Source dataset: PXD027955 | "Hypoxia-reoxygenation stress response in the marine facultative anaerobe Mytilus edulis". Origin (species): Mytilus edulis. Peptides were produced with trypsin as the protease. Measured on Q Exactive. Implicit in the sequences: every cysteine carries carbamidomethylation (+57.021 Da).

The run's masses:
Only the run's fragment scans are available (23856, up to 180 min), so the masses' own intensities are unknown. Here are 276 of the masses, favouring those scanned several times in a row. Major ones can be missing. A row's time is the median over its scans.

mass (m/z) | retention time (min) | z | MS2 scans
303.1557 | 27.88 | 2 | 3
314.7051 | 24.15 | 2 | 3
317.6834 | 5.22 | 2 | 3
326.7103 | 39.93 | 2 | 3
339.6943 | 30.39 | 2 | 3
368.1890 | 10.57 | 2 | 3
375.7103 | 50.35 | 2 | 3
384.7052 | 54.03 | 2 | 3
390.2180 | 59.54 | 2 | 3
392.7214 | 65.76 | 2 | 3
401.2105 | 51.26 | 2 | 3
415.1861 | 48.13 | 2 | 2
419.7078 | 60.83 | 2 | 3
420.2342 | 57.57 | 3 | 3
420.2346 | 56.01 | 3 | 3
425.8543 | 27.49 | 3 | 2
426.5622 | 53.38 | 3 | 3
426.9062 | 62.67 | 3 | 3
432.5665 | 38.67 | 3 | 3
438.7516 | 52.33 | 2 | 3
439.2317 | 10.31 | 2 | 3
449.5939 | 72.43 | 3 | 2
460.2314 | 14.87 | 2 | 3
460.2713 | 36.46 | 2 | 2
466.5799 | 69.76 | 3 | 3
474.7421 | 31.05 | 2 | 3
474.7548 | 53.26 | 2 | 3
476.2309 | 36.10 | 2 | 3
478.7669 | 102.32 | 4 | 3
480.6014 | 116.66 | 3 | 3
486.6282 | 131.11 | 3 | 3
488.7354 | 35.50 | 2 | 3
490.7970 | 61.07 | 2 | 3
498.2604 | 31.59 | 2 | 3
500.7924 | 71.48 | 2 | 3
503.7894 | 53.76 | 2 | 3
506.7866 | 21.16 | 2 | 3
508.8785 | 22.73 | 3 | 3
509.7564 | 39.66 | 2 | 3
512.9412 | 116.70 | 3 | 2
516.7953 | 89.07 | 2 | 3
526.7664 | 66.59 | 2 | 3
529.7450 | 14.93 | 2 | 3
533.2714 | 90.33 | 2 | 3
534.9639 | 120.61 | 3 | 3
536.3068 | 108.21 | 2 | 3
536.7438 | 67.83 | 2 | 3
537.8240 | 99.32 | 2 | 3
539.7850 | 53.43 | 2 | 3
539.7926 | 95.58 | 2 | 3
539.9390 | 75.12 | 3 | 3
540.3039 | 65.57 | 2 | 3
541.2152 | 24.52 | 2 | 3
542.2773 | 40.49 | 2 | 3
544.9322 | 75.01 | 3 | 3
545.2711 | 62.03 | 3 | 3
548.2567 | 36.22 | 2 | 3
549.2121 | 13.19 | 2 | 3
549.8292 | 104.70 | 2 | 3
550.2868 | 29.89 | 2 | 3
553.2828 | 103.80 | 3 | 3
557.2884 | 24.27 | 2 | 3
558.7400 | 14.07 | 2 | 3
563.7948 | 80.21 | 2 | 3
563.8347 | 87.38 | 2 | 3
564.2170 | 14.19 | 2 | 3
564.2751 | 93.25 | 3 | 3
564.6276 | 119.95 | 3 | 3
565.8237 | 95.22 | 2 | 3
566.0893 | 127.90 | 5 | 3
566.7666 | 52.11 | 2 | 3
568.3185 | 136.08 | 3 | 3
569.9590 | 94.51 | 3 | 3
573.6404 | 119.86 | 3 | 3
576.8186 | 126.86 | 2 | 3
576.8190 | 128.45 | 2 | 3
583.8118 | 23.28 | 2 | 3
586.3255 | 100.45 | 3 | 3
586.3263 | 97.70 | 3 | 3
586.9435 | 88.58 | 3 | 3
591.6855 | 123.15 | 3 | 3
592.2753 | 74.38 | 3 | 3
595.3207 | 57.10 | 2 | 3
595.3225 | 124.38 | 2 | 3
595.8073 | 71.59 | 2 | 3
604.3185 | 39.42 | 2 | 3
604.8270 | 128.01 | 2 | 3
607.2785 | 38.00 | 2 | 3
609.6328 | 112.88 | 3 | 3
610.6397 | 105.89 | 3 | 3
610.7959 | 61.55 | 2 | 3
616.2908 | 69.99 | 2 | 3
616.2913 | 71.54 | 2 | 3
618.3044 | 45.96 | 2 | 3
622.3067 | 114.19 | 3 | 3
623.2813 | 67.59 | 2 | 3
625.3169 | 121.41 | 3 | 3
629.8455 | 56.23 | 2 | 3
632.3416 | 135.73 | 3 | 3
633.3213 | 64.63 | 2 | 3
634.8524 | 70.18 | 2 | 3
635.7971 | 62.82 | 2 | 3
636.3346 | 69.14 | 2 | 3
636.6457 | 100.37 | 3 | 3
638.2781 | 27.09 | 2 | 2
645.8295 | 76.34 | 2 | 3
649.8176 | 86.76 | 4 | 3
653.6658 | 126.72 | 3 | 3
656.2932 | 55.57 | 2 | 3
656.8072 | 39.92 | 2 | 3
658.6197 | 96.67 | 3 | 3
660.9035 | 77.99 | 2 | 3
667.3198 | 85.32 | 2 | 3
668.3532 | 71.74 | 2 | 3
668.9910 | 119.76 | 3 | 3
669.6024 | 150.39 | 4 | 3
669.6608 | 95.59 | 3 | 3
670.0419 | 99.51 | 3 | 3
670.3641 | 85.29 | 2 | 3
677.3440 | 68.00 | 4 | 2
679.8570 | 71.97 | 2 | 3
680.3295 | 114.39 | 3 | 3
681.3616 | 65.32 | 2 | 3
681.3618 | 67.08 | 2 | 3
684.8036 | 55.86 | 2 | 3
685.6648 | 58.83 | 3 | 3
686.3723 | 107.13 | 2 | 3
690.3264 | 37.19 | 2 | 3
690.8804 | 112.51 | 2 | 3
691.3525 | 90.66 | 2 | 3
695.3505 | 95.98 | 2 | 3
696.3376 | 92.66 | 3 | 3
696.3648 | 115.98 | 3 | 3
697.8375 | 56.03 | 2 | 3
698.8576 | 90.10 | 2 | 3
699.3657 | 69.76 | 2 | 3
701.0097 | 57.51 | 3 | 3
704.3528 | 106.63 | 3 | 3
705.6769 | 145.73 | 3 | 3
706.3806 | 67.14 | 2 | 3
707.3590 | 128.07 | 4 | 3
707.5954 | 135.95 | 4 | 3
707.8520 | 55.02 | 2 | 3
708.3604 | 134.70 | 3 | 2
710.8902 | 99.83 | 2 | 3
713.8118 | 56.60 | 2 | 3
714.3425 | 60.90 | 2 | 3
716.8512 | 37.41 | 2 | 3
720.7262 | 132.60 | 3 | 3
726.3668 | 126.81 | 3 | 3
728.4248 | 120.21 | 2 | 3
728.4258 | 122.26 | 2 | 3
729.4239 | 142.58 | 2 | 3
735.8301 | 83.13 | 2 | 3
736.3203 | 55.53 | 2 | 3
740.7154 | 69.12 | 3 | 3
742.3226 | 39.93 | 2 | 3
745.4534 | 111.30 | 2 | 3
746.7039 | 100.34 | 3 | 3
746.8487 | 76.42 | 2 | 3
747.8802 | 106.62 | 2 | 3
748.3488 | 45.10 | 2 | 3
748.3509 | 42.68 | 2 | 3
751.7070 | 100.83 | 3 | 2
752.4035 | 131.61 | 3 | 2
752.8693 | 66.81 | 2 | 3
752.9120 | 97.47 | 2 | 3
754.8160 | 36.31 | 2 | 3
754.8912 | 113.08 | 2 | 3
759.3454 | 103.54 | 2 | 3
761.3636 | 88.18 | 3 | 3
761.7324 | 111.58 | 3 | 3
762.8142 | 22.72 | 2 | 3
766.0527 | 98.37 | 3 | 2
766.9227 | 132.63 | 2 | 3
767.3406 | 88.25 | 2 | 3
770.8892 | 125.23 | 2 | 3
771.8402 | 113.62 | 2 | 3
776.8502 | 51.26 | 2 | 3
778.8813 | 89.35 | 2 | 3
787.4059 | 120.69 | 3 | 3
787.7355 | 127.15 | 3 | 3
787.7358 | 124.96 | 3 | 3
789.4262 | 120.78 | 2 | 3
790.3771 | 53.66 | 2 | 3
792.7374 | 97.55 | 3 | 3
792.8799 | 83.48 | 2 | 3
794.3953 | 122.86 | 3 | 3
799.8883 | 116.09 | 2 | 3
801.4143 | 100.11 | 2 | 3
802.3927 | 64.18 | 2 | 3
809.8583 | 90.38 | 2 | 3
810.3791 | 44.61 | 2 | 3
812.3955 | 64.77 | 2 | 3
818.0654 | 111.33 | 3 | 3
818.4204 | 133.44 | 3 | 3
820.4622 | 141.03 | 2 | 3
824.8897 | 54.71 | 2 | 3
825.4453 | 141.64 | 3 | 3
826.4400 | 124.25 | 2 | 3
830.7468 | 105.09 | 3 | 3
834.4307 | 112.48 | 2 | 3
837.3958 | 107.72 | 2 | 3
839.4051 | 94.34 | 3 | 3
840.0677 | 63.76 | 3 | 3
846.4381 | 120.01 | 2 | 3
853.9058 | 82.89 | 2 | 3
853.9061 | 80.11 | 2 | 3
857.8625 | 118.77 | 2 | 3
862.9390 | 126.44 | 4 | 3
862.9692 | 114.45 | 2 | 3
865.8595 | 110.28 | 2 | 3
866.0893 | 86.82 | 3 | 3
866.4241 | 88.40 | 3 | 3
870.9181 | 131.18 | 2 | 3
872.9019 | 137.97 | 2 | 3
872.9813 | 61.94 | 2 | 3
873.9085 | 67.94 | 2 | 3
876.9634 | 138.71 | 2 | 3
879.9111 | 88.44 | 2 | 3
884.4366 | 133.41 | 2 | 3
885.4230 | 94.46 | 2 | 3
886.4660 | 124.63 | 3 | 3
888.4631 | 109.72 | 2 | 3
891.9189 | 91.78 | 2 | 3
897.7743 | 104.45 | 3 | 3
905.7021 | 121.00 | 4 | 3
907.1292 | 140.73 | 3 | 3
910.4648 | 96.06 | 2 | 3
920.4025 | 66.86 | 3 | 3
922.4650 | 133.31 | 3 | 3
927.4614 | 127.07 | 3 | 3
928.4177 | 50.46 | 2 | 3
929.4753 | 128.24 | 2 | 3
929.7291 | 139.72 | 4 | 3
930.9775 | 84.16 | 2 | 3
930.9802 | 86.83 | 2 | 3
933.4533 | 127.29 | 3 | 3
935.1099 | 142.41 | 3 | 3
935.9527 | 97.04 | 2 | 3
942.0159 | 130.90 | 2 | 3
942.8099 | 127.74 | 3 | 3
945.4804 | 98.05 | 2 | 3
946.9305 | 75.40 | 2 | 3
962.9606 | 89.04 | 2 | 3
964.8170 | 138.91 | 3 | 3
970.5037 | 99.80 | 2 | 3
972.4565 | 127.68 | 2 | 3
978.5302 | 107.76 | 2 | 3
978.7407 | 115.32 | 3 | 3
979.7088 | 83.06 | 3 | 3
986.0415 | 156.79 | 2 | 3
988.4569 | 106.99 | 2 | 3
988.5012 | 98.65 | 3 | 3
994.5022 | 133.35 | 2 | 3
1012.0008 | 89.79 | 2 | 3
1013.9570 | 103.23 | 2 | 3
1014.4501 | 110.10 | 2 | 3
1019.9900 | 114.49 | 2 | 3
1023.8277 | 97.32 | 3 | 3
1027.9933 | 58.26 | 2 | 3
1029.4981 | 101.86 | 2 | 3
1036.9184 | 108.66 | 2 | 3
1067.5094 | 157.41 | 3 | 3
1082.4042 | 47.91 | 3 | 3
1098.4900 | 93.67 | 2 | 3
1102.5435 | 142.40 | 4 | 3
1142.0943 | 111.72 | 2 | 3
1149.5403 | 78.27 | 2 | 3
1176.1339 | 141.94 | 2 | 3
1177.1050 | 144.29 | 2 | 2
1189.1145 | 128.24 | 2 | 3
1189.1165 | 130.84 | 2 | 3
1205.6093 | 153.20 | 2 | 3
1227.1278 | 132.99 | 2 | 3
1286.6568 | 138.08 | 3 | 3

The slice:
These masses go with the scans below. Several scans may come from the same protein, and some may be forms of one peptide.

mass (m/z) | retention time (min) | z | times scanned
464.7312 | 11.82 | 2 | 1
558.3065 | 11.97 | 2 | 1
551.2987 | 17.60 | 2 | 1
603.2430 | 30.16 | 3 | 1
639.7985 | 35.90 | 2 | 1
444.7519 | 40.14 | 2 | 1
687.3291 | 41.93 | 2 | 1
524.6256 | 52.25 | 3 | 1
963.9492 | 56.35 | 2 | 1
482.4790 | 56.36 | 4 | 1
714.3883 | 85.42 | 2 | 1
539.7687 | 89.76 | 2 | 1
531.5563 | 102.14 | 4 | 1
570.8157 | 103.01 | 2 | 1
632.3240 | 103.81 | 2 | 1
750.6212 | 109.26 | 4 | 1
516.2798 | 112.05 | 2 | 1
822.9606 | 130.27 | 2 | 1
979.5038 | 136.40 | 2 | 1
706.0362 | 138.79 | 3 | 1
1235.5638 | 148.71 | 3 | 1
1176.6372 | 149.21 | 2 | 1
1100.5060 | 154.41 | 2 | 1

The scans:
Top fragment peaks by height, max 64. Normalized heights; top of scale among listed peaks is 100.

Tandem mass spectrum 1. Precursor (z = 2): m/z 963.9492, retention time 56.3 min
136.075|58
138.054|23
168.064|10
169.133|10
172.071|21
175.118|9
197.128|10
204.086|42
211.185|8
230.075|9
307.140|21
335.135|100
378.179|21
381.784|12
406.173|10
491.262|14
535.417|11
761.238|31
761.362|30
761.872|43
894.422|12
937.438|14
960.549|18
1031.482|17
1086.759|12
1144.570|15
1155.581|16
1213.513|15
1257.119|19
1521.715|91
Candidate: NGYAPVLDCHTAHIACK
P(correct): 0.90
Ion assignments:
y2+: 307.140
y3+: 378.179
y4+: 491.262
y13+: 1521.715
y13++: 761.362
b2+: 172.071
b3+: 335.135
b4+: 406.173
internal PV-CO: 169.133
internal PV: 197.128
imm(Y): 136.075

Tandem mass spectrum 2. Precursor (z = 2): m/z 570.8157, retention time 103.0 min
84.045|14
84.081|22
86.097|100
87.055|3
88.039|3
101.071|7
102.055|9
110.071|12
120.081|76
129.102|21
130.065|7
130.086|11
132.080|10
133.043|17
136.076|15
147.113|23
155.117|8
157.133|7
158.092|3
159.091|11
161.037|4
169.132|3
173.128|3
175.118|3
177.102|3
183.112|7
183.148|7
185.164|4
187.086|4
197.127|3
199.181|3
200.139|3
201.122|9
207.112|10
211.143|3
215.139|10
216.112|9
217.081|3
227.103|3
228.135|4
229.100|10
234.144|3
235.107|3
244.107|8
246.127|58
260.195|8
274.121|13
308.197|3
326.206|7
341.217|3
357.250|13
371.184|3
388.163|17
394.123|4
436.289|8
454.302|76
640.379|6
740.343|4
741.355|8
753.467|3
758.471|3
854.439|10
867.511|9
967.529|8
Candidate: CLNLWPPLK
P(correct): 0.99
Ion assignments:
y1+: 147.113
y2+: 260.195
y3+: 357.250
y4+: 454.302
y5+: 640.379
y6+: 753.467
y7+: 867.511
b2+: 274.121
b3+: 388.163
y1-H2O+: 129.102
y1-NH3+: 130.086
y4-H2O+: 436.289
a1+: 133.043
a2+: 246.127
internal PL-CO: 183.148
internal LN-CO: 200.139
internal PL: 211.143
internal LN: 228.135
internal PPL: 308.197
internal LNL: 341.217
imm(K-NH3): 84.081
imm(L/I): 86.097
imm(N): 87.055
imm(W): 159.091

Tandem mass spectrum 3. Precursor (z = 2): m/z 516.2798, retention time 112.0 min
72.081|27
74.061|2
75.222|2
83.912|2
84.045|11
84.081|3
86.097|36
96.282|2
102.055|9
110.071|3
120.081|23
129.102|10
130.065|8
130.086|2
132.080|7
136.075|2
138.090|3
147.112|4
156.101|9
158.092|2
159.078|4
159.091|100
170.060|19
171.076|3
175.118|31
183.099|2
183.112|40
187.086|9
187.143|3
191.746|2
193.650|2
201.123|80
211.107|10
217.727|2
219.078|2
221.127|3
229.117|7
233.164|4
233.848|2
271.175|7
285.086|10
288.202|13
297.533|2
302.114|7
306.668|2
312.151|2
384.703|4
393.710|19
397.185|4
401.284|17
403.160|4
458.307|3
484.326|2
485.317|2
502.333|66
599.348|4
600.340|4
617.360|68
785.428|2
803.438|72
Candidate: EVWDTLLR
P(correct): 0.99
Ion assignments:
y1+: 175.118
y2+: 288.202
y3+: 401.284
y4+: 502.333
y5+: 617.360
y6+: 803.438
b2+: 229.117
y1-NH3+: 158.092
y2-NH3+: 271.175
y4-H2O+: 484.326
y5-H2O+: 599.348
y6-H2O+: 785.428
y6-NH3++: 393.710
b2-H2O+: 211.107
b3-H2O+: 397.185
a1+: 102.055
a2+: 201.123
internal WD: 302.114
internal WDT: 403.160
imm(V): 72.081
imm(T): 74.061
imm(E-H2O): 84.045
imm(L/I): 86.097
imm(W): 159.091

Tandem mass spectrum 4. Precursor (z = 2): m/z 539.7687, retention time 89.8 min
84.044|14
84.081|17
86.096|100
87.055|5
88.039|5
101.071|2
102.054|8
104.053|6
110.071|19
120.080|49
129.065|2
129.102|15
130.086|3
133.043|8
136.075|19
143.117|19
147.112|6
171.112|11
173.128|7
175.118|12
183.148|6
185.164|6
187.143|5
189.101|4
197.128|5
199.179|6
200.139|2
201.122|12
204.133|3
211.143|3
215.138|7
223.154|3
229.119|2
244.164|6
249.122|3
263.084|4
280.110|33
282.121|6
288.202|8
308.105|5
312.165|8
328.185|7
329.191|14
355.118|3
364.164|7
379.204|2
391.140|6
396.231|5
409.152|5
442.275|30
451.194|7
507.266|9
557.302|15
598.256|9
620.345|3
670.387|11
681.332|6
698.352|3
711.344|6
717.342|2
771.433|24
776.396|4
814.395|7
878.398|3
Candidate: CFTIDIPGR
P(correct): 0.99
Ion assignments:
y1+: 175.118
y3+: 329.191
y4+: 442.275
y5+: 557.302
y6+: 670.387
y7+: 771.433
b2+: 308.105
b3+: 409.152
y3-NH3+: 312.165
b3-H2O+: 391.140
a1+: 133.043
a2+: 280.110
internal IP-CO: 183.148
internal TI-CO: 187.143
internal TI-H2O: 197.128
internal ID-CO: 201.122
internal IP: 211.143
internal TI: 215.138
internal ID: 229.119
internal FT: 249.122
imm(L/I): 86.096
imm(D): 88.039
imm(F): 120.080

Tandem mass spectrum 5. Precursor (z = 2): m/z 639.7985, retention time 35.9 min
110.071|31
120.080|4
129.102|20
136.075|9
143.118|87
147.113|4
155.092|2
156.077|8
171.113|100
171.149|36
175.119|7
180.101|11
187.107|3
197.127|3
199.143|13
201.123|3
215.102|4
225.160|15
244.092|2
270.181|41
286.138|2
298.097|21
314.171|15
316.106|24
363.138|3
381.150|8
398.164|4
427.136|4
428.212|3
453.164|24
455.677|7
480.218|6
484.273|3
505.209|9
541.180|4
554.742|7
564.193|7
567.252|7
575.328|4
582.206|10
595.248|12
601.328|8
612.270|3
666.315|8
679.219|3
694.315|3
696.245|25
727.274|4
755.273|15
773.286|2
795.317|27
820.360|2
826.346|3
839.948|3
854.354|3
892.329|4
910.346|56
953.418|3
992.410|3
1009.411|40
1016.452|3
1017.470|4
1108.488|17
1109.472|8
Candidate: AVVVDVNEHCH
P(correct): 0.99
Ion assignments:
y1+: 156.077
y2+: 316.106
y3+: 453.164
y4+: 582.206
y5+: 696.245
y6+: 795.317
y6++: 398.164
y7+: 910.346
y7++: 455.677
y8+: 1009.411
y8++: 505.209
y9+: 1108.488
y9++: 554.742
b2+: 171.113
b3+: 270.181
b5+: 484.273
y2-H2O+: 298.097
y4-H2O+: 564.193
y5-NH3+: 679.219
y7-H2O+: 892.329
a2+: 143.118
internal VV-CO: 171.149
internal VD-CO: 187.107
internal VV: 199.143
internal VD: 215.102
internal NE: 244.092
internal VVD: 314.171
internal NEH-H2O: 363.138
internal NEH: 381.150
internal EHC: 427.136
internal VDVN: 428.212
internal VNEH: 480.218
internal NEHC: 541.180
imm(H): 110.071

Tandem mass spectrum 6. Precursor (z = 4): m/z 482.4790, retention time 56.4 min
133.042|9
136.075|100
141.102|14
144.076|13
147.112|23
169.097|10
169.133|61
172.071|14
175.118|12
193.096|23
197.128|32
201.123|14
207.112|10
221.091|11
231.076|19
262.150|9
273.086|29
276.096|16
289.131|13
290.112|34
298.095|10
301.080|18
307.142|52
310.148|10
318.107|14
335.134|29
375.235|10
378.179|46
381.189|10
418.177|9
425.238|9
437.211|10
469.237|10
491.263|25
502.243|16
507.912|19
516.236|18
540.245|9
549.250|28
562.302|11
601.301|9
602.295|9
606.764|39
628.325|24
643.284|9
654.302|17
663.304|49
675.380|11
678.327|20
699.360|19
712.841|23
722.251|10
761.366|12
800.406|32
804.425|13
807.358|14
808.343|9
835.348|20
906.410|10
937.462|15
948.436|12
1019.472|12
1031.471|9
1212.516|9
The same neutral mass as scan 1, at another charge and at about the same time. Shared peaks include scan 1's b2+, b3+, y2+, y3+, y4+ and y13++.
Candidate: NGYAPVLDCHTAHIACK
P(correct): 0.99
Ion assignments:
y1+: 147.112
y2+: 307.142
y3+: 378.179
y4+: 491.263
y5+: 628.325
y6+: 699.360
y7+: 800.406
y8+: 937.462
y8++: 469.237
y9++: 549.250
y10+: 1212.516
y10++: 606.764
y11++: 663.304
y12++: 712.841
y13++: 761.366
y13+++: 507.912
b2+: 172.071
b3+: 335.134
b6+: 602.295
y2-H2O+: 289.131
y2-NH3+: 290.112
y9-H2O++: 540.245
y11-H2O++: 654.302
b3-NH3+: 318.107
a2+: 144.076
internal AP-CO: 141.102
internal AP: 169.097
internal PV-CO: 169.133
internal GY-CO: 193.096
internal PV: 197.128
internal GY: 221.091
internal CH: 298.095
internal HTA: 310.148
internal PVLD: 425.238
imm(C(cam)): 133.042
imm(Y): 136.075

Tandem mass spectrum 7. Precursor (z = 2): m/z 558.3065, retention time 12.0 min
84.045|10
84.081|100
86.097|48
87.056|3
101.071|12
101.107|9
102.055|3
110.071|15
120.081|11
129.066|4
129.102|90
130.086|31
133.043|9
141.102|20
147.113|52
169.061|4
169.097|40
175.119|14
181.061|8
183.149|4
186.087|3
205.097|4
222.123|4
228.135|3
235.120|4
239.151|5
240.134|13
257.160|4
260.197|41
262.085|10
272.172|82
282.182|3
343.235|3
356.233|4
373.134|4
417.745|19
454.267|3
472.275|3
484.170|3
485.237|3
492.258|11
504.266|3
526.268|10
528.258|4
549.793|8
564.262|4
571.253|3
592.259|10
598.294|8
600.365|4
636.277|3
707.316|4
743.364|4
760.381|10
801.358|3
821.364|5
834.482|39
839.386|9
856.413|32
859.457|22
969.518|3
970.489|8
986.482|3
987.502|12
Candidate: KQVQQEDIK
P(correct): 0.99
Ion assignments:
y1+: 147.113
y2+: 260.197
y4+: 504.266
y6+: 760.381
y7+: 859.457
y8+: 987.502
b2+: 257.160
b3+: 356.233
b7+: 856.413
y1-H2O+: 129.102
y1-NH3+: 130.086
y6-NH3+: 743.364
y8-NH3+: 970.489
b2-H2O+: 239.151
b2-NH3+: 240.134
b7-NH3+: 839.386
a1+: 101.107
prec-NH3++: 549.793
internal QED: 373.134
internal VQQE: 485.237
imm(E-H2O): 84.045
imm(K-NH3): 84.081
imm(L/I): 86.097
imm(Q): 101.071
imm(E): 102.055

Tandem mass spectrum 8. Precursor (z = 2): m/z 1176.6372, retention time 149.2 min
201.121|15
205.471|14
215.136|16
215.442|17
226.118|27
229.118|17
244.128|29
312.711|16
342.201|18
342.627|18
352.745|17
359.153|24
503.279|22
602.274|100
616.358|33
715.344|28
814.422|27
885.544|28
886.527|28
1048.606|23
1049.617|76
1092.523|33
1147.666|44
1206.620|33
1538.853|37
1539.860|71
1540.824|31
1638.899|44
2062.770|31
Candidate: SGVDKDIVDYIVYGIVIQEVK
P(correct): 0.99
Ion assignments:
y4+: 503.279
y5+: 616.358
y8+: 885.544
y9+: 1048.606
y10+: 1147.666
y13+: 1538.853
b3+: 244.128
b4+: 359.153
b6+: 602.274
b7+: 715.344
b8+: 814.422
b10+: 1092.523
b3-H2O+: 226.118
internal DI-CO: 201.121
internal DI: 229.118

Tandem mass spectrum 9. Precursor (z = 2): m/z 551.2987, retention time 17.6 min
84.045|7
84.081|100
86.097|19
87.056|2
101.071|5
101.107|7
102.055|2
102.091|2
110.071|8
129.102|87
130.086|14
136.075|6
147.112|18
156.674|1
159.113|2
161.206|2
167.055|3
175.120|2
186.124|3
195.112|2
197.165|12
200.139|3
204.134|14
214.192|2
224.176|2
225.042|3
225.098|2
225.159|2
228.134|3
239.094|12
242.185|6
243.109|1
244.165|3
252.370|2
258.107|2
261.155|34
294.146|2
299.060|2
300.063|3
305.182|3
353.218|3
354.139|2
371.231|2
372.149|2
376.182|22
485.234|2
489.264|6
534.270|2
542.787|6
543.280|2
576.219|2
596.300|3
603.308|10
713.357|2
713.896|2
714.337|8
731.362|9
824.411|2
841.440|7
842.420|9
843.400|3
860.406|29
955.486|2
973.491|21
Candidate: KLEQNIDGGK
P(correct): 0.99
Ion assignments:
y1+: 147.112
y2+: 204.134
y3+: 261.155
y4+: 376.182
y5+: 489.264
y6+: 603.308
y7+: 731.362
y8+: 860.406
y9+: 973.491
b2+: 242.185
b3+: 371.231
b7+: 841.440
b9+: 955.486
y1-H2O+: 129.102
y1-NH3+: 130.086
y2-H2O+: 186.124
y7-H2O+: 713.357
y7-NH3+: 714.337
b2-H2O+: 224.176
b2-NH3+: 225.159
b3-H2O+: 353.218
b5-NH3+: 596.300
b7-NH3+: 824.411
a1+: 101.107
a2+: 214.192
prec-NH3++: 542.787
internal NI-CO: 200.139
internal NI: 228.134
internal QN: 243.109
internal EQ: 258.107
internal EQN-H2O: 354.139
internal EQN: 372.149
internal LEQN: 485.234
imm(E-H2O): 84.045
imm(K-NH3): 84.081
imm(L/I): 86.097
imm(N): 87.056
imm(Q): 101.071
imm(E): 102.055

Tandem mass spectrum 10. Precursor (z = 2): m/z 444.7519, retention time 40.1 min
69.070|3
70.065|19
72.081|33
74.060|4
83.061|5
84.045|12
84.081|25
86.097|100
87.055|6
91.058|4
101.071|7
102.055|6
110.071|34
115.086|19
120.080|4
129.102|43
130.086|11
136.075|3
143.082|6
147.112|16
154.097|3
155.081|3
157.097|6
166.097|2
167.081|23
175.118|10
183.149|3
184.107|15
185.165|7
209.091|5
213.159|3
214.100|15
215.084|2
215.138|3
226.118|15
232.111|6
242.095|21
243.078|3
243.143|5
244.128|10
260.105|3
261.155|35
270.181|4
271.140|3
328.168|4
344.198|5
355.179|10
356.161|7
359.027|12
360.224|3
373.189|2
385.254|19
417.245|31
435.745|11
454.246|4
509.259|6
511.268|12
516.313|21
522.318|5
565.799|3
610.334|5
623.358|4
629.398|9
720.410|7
Candidate: QMIVGVNK
P(correct): 0.99
Ion assignments:
y1+: 147.112
y2+: 261.155
y3+: 360.224
y4+: 417.245
y5+: 516.313
y6+: 629.398
b2+: 260.105
b3+: 373.189
y1-H2O+: 129.102
y1-NH3+: 130.086
y2-H2O+: 243.143
y2-NH3+: 244.128
b2-H2O+: 242.095
b2-NH3+: 243.078
b3-H2O+: 355.179
b3-NH3+: 356.161
b4-H2O+: 454.246
b5-H2O+: 511.268
b6-H2O+: 610.334
a1+: 101.071
a2+: 232.111
prec-H2O++: 435.745
internal VG: 157.097
internal IV-CO: 185.165
internal IV: 213.159
internal IVG: 270.181
internal GVN: 271.140
internal MIV: 344.198
imm(V): 72.081
imm(Q-NH3): 84.045
imm(K-NH3): 84.081
imm(L/I): 86.097
imm(N): 87.055

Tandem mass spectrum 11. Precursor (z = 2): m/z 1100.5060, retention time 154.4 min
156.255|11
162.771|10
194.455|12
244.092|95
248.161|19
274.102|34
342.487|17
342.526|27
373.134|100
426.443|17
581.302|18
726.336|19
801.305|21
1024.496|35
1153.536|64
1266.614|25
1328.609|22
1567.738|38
Candidate: NEEIFDWIEANLDDFTTK
P(correct): 0.90
Ion assignments:
y2+: 248.161
y6+: 726.336
y9+: 1024.496
y10+: 1153.536
y11+: 1266.614
y13+: 1567.738
b2+: 244.092
b3+: 373.134

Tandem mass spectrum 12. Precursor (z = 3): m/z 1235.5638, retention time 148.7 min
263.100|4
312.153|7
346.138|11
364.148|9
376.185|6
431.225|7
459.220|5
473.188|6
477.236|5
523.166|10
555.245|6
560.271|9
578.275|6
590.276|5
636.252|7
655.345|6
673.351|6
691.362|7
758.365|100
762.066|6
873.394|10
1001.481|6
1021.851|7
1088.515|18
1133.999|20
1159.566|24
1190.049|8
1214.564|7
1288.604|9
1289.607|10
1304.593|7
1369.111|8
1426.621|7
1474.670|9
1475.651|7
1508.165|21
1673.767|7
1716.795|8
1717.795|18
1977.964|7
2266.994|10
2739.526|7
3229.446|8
Candidate: TLFDTLYDEDIISEDAFNQWEASKDPAEQEGK
P(correct): 0.90
Ion assignments:
y5+: 590.276
y7+: 758.365
y8+: 873.394
y9+: 1001.481
y10+: 1088.515
y11+: 1159.566
y12+: 1288.604
y13+: 1474.670
y15+: 1716.795
y21++: 1190.049
b4+: 477.236
b5+: 578.275
b6+: 691.362
b4-H2O+: 459.220
b5-H2O+: 560.271
b6-H2O+: 673.351
internal FD: 263.100
internal FDT-H2O: 346.138
internal FDT: 364.148
internal LFD: 376.185
internal DEDI: 473.188
internal YDED: 523.166
y12+ iso1: 1289.607

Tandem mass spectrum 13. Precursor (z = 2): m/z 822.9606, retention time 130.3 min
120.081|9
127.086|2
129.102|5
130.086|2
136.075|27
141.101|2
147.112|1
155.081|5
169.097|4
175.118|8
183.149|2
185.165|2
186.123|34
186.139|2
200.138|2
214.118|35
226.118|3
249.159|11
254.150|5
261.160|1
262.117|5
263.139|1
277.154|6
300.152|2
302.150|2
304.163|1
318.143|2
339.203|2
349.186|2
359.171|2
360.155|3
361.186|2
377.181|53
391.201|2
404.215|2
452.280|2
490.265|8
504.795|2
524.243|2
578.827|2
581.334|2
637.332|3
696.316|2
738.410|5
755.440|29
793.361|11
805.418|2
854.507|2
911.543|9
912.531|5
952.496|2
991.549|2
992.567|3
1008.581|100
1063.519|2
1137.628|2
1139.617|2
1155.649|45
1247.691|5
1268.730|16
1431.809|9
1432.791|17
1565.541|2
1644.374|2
Candidate: NVYIFPGVPQLLER
P(correct): 0.99
Ion assignments:
y1+: 175.118
y2+: 304.163
y6+: 755.440
y7+: 854.507
y9+: 1008.581
y9++: 504.795
y10+: 1155.649
y11+: 1268.730
b2+: 214.118
b3+: 377.181
b4+: 490.265
b5+: 637.332
y6-NH3+: 738.410
y9-NH3+: 991.549
b3-H2O+: 359.171
b3-NH3+: 360.155
a2+: 186.123
a3+: 349.186
internal PG-CO: 127.086
internal PG: 155.081
internal PQ: 226.118
internal YI-CO: 249.159
internal PGV: 254.150
internal IF: 261.160
internal VY: 263.139
internal YI: 277.154
internal FPG: 302.150
internal PQL: 339.203
imm(F): 120.081
imm(Y): 136.075

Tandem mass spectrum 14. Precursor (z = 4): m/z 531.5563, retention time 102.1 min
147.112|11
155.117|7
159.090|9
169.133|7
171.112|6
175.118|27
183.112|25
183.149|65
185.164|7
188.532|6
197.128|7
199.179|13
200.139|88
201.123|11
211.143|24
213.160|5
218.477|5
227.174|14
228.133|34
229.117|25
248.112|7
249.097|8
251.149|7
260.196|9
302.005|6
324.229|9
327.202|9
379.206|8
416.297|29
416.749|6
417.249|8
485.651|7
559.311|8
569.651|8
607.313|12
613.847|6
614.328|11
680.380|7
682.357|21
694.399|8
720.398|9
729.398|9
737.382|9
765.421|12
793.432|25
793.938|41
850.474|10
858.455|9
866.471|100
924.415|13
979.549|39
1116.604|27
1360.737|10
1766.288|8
Candidate: no peptide assigned

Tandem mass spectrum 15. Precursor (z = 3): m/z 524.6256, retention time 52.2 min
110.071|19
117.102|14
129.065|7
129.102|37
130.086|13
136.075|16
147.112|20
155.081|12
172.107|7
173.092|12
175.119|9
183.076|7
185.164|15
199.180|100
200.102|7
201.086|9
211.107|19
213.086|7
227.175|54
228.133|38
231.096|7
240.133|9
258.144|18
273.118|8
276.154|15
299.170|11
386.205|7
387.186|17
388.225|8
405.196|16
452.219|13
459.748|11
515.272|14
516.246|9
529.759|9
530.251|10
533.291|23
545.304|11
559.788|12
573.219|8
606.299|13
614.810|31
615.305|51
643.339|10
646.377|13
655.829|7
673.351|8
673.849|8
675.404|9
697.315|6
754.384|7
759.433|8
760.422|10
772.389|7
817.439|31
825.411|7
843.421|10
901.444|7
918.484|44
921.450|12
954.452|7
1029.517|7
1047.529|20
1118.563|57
Candidate: LLVQAETGNLKEEK
P(correct): 0.99
Ion assignments:
y1+: 147.112
y2+: 276.154
y3+: 405.196
y4+: 533.291
y5+: 646.377
y6+: 760.422
y7+: 817.439
y8+: 918.484
y8++: 459.748
y9+: 1047.529
y10+: 1118.563
y10++: 559.788
y12++: 673.351
b2+: 227.175
y1-H2O+: 129.102
y1-NH3+: 130.086
y2-H2O+: 258.144
y3-H2O+: 387.186
y9-H2O+: 1029.517
y11-H2O++: 614.810
y11-NH3++: 615.305
a2+: 199.180
internal QA-CO: 172.107
internal AE-CO: 173.092
internal AE-H2O: 183.076
internal QA: 200.102
internal AE: 201.086
internal ET-H2O: 213.086
internal VQ: 228.133
internal ET: 231.096
internal TGN: 273.118
internal VQA: 299.170
internal TGNL: 386.205
y12++ iso1: 673.849

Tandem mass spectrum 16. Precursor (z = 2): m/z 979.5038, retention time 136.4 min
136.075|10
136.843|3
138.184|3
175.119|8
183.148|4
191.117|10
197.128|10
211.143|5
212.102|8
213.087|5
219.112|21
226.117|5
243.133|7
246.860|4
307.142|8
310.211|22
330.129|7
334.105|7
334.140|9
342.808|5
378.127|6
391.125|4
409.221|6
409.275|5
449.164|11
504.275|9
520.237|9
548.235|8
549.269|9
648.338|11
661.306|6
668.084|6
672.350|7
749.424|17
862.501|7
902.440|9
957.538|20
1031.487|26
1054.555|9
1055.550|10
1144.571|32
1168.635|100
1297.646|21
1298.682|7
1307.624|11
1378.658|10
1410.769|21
Candidate: AFDDVLEPNPVLVELCK
P(correct): 0.99
Ion assignments:
y2+: 307.142
y4+: 549.269
y5+: 648.338
y8+: 957.538
y10+: 1168.635
y12+: 1410.769
b2+: 219.112
b3+: 334.140
b4+: 449.164
b5+: 548.235
b6+: 661.306
y9-NH3+: 1054.555
a2+: 191.117
a5+: 520.237
internal PV: 197.128
internal PN: 212.102
internal LE: 243.133
internal PVL: 310.211
internal DDV: 330.129
internal FDD: 378.127
y9-NH3+ iso1: 1055.550

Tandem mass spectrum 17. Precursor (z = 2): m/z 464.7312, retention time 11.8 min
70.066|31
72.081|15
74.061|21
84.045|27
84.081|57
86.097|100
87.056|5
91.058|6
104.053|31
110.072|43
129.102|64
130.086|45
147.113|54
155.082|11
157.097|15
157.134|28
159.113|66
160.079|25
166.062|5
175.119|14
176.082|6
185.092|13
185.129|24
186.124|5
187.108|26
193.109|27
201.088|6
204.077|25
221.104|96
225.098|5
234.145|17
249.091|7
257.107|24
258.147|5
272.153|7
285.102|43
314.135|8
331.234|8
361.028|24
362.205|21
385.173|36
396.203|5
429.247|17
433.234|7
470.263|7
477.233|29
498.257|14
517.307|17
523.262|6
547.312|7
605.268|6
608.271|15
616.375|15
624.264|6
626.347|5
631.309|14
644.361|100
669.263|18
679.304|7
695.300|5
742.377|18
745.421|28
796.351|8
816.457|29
Candidate: M(+15.99)HPSEALK
P(correct): 0.99
Ion assignments:
y1+: 147.113
y3+: 331.234
y5+: 547.312
y6+: 644.361
b2+: 285.102
b6+: 669.263
y1-H2O+: 129.102
y1-NH3+: 130.086
y6-H2O+: 626.347
b2-CH4SO+: 221.104
b6-CH4SO+: 605.268
a2+: 257.107
internal PSE: 314.135
internal PSEA: 385.173
internal PSEAL: 498.257
imm(P): 70.066
imm(E-H2O): 84.045
imm(K-NH3): 84.081
imm(L/I): 86.097
imm(M): 104.053
imm(H): 110.072
Probably mixed in: IAEVGAGGKK, charge 2, m/z 465.27; its peaks: b2+ 185.129, b5+ 470.263, y6+ 517.307, y7+ 616.375, y8+ 745.421, y9+ 816.457

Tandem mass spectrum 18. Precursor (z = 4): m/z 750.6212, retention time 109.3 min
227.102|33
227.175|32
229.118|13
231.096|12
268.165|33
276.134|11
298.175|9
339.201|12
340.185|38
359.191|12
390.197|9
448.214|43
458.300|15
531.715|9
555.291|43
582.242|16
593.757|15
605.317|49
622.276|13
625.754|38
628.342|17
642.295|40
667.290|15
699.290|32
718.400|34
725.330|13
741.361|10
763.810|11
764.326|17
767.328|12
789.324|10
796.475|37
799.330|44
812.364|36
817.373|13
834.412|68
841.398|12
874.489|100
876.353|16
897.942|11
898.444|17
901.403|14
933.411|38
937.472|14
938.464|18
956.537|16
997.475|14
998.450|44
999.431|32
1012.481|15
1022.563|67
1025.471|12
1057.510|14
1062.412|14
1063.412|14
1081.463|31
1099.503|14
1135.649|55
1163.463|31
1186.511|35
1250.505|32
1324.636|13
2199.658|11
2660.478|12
Candidate: IKPSIWAPELPAVAEFSTGESM(+15.99)GHSADR
P(correct): 0.90
Ion assignments:
y4+: 448.214
y6+: 642.295
y7+: 789.324
y8+: 876.353
y10++: 531.715
y11+: 1163.463
y11++: 582.242
y12+: 1250.505
y12++: 625.754
y13++: 699.290
y14++: 763.810
y15++: 799.330
y18+++: 622.276
b7+: 796.475
b9+: 1022.563
b10+: 1135.649
y7-CH4SO+: 725.330
y8-CH4SO+: 812.364
y12-CH4SO+: 1186.511
y12-CH4SO++: 593.757
y13-CH4SO++: 667.290
y15-CH4SO++: 767.328
internal PAV: 268.165
internal PSI: 298.175
internal PAVA: 339.201
internal PEL: 340.185
internal PSIWA: 555.291

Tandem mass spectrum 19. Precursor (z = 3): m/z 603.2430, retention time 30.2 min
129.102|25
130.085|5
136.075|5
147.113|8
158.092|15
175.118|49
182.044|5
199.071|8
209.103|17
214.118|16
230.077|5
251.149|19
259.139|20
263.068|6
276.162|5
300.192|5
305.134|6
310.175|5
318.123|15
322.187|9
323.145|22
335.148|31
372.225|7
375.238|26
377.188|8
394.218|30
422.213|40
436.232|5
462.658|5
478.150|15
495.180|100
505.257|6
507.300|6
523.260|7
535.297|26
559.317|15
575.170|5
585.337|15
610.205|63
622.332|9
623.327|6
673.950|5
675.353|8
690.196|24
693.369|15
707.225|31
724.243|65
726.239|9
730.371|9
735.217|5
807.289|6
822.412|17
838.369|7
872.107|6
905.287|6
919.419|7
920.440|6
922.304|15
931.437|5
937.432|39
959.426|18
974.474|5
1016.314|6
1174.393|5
Candidate: VNAHLSAEDM(+15.99)NDCCR
P(correct): 0.99
Ion assignments:
y1+: 175.118
y2+: 335.148
y3+: 495.180
y4+: 610.205
y5+: 724.243
b2+: 214.118
b4+: 422.213
b5+: 535.297
b6+: 622.332
b7+: 693.369
b8+: 822.412
b9+: 937.432
y1-NH3+: 158.092
y2-NH3+: 318.123
y3-NH3+: 478.150
y5-NH3+: 707.225
y6-CH4SO+: 807.289
b7-H2O+: 675.353
b9-H2O+: 919.419
a4+: 394.218
a5+: 507.300
internal AH: 209.103
internal ND: 230.077
internal HL: 251.149
internal DM(+15.99): 263.068
internal AHL: 322.187
internal NAH: 323.145
internal NAHL: 436.232

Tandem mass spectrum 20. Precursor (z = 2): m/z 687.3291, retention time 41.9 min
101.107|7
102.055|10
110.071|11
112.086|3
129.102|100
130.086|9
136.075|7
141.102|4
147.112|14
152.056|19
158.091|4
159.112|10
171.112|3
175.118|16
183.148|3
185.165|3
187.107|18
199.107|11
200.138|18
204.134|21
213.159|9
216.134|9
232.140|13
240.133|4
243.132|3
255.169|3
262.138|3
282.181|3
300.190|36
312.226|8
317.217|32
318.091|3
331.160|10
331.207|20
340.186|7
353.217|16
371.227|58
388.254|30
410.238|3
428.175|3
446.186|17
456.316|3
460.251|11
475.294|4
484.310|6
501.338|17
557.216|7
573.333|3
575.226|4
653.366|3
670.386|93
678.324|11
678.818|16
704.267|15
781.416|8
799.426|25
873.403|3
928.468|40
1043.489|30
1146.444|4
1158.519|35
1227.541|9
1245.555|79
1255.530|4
Candidate: KSDDEEPIEVGR
P(correct): 0.99
Ion assignments:
y1+: 175.118
y2+: 232.140
y3+: 331.207
y4+: 460.251
y5+: 573.333
y6+: 670.386
y7+: 799.426
y8+: 928.468
y9+: 1043.489
y10+: 1158.519
y11+: 1245.555
b2+: 216.134
b3+: 331.160
b4+: 446.186
b5+: 575.226
b6+: 704.267
y1-NH3+: 158.091
y6-NH3+: 653.366
y7-H2O+: 781.416
y11-H2O+: 1227.541
b2-NH3+: 199.107
b4-H2O+: 428.175
b5-H2O+: 557.216
a1+: 101.107
prec-H2O++: 678.324
prec-NH3++: 678.818
internal IE: 243.132
internal SDD: 318.091
internal EPI: 340.186
imm(E): 102.055
imm(R-NH3): 112.086

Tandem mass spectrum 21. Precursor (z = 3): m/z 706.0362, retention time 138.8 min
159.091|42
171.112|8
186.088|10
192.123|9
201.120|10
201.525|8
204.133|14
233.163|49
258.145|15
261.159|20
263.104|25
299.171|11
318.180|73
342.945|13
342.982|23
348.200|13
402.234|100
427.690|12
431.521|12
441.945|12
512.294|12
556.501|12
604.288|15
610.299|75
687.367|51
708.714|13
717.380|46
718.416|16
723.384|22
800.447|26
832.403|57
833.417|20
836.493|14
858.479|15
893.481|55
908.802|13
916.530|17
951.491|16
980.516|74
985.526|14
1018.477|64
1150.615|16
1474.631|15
Candidate: SGLKDSVLGQIWDLSDPTGK
P(correct): 0.99
Ion assignments:
y2+: 204.133
y4+: 402.234
y6+: 604.288
y7+: 717.380
y8+: 832.403
y9+: 1018.477
b3+: 258.145
b7+: 687.367
b8+: 800.447
b10+: 985.526
internal LGQ: 299.171
imm(W): 159.091

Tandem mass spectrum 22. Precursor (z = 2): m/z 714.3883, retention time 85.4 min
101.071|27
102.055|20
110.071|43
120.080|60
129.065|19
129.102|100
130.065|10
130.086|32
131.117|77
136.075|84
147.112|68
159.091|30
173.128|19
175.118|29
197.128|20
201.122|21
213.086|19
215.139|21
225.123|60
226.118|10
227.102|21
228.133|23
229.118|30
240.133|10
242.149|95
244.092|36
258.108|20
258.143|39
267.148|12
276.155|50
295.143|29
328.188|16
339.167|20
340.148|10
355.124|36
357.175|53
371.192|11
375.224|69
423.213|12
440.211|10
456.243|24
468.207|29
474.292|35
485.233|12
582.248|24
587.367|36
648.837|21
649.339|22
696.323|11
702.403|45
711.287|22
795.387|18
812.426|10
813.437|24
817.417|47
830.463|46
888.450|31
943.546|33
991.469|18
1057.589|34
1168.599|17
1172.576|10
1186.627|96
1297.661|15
Candidate: IQENLQDLVVEK
P(correct): 0.99
Ion assignments:
y1+: 147.112
y2+: 276.155
y3+: 375.224
y4+: 474.292
y6+: 702.403
y7+: 830.463
y8+: 943.546
y9+: 1057.589
y10+: 1186.627
b2+: 242.149
b3+: 371.192
b4+: 485.233
y1-H2O+: 129.102
y1-NH3+: 130.086
y2-H2O+: 258.143
y7-NH3+: 813.437
y11-NH3+: 1297.661
y11-H2O++: 648.837
y11-NH3++: 649.339
b2-NH3+: 225.123
b4-NH3+: 468.207
internal DL-CO: 201.122
internal NL: 228.133
internal DL: 229.118
internal EN: 244.092
internal QE: 258.108
internal DLV: 328.188
internal ENL-H2O: 339.167
internal ENL: 357.175
internal QDLV: 456.243
imm(Q): 101.071
imm(E): 102.055

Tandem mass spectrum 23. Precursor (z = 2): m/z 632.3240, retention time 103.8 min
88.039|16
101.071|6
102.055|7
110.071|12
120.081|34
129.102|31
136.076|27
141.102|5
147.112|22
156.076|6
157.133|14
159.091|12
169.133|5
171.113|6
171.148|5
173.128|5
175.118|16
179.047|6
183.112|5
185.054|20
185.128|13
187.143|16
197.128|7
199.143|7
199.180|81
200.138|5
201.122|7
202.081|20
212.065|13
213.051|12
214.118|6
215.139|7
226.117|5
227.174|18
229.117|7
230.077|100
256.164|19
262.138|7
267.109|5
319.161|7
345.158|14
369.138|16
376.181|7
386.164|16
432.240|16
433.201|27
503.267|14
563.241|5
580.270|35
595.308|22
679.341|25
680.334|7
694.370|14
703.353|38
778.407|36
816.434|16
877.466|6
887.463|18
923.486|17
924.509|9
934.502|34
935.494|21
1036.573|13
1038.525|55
Candidate: DNVGVVVFGNDK selected as M+1
P(correct): 0.90
Ion assignments:
y1+: 147.112
y2+: 262.138
y3+: 376.181
y4+: 433.201
y5+: 580.270
y6+: 679.341
y7+: 778.407
y8+: 877.466
y9+: 934.502
b2+: 230.077
b4+: 386.164
b9+: 887.463
y1-H2O+: 129.102
y5-NH3+: 563.241
b2-H2O+: 212.065
b2-NH3+: 213.051
b4-NH3+: 369.138
a1+: 88.039
a2+: 202.081
internal VV-CO: 171.148
internal VV: 199.143
internal NV: 214.118
internal VGV: 256.164
imm(F): 120.081

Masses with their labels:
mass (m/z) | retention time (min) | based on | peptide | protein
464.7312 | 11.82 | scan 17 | M(+15.99)HPSEALK | TROVE2 (A0A8S3SZ51)
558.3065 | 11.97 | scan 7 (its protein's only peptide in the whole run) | KQVQQEDIK | Uncharacterized protein (A0A8S3UNQ8) (rests on one peptide)
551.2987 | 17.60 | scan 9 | KLEQNIDGGK | EPS15 (A0A8S3PZB6)
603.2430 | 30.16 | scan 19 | VNAHLSAEDM(+15.99)NDCCR | Cathepsin B-like cysteine proteinase (A0A8S3UY23)
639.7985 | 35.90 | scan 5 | AVVVDVNEHCH | Copper transport protein (A0A8S3RHI6)
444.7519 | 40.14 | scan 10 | QMIVGVNK | Elongation factor 1-alpha (A0A8S3UWW0)
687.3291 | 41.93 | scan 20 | KSDDEEPIEVGR | PRKAR (A0A8S3SAD6)
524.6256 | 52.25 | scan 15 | LLVQAETGNLKEEK | Gasdermin pore forming domain-containing protein (A0A8S3PQT0)
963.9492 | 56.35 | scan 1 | NGYAPVLDCHTAHIACK | Elongation factor 1-alpha (A0A8S3UWW0)
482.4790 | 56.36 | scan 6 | NGYAPVLDCHTAHIACK | Elongation factor 1-alpha (A0A8S3UWW0)
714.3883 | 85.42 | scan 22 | IQENLQDLVVEK | EIF4G (A0A8S3T185)
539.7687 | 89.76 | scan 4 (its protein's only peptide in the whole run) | CFTIDIPGR | ARAP1 (A0A8S3SJB3) (rests on one peptide)
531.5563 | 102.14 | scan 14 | unknown | -
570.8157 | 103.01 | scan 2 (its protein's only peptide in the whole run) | CLNLWPPLK | DDO (A0A8S3RH06) (rests on one peptide)
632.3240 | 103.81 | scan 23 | DNVGVVVFGNDK selected as M+1 | ATP synthase subunit alpha (A0A8S3UNN8)
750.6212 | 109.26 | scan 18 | IKPSIWAPELPAVAEFSTGESM(+15.99)GHSADR | acetyl-CoA C-acyltransferase (A0A8S3RL88)
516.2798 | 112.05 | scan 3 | EVWDTLLR | TROVE2 (A0A8S3SZ51)
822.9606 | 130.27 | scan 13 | NVYIFPGVPQLLER | FLAD1 (A0A8S3U0L2)
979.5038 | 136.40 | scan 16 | AFDDVLEPNPVLVELCK | FLAD1 (A0A8S3U0L2)
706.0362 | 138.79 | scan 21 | SGLKDSVLGQIWDLSDPTGK | EPS15 (A0A8S3PZB6)
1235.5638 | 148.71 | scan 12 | TLFDTLYDEDIISEDAFNQWEASKDPAEQEGK | EIF4G (A0A8S3T185)
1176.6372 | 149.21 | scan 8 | SGVDKDIVDYIVYGIVIQEVK | acetyl-CoA C-acyltransferase (A0A8S3RL88)
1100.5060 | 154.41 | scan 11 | NEEIFDWIEANLDDFTTK | EIF4G (A0A8S3T185)

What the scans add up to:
- Scans 1, 6 and 10: 2 peptides of Elongation factor 1-alpha (MEDL_59082, A0A8S3UWW0). These scans cover residues 147-154 and 355-371 of its 462 residues.
- Scans 3 and 17: 2 peptides of TROVE2 (MEDL_36844, A0A8S3SZ51). These scans cover residues 204-211 and 415-422 of its 477 residues.
- Scans 8 and 18: 2 peptides of acetyl-CoA C-acyltransferase (MEDL_21777, A0A8S3RL88). These scans cover residues 86-106 and 198-225 of its 446 residues.
- Scans 9 and 21: 2 peptides of EPS15 (MEDL_4772, A0A8S3PZB6). These scans cover residues 45-64 and 518-527 of its 813 residues.
- Scans 11, 12 and 22: 3 peptides of EIF4G (MEDL_40144, A0A8S3T185). These scans cover residues 707-718, 722-739 and 811-842 of its 865 residues.
- Scans 13 and 16: 2 peptides of FLAD1 (MEDL_49640, A0A8S3U0L2). These scans cover residues 90-106 and 151-164 of its 298 residues.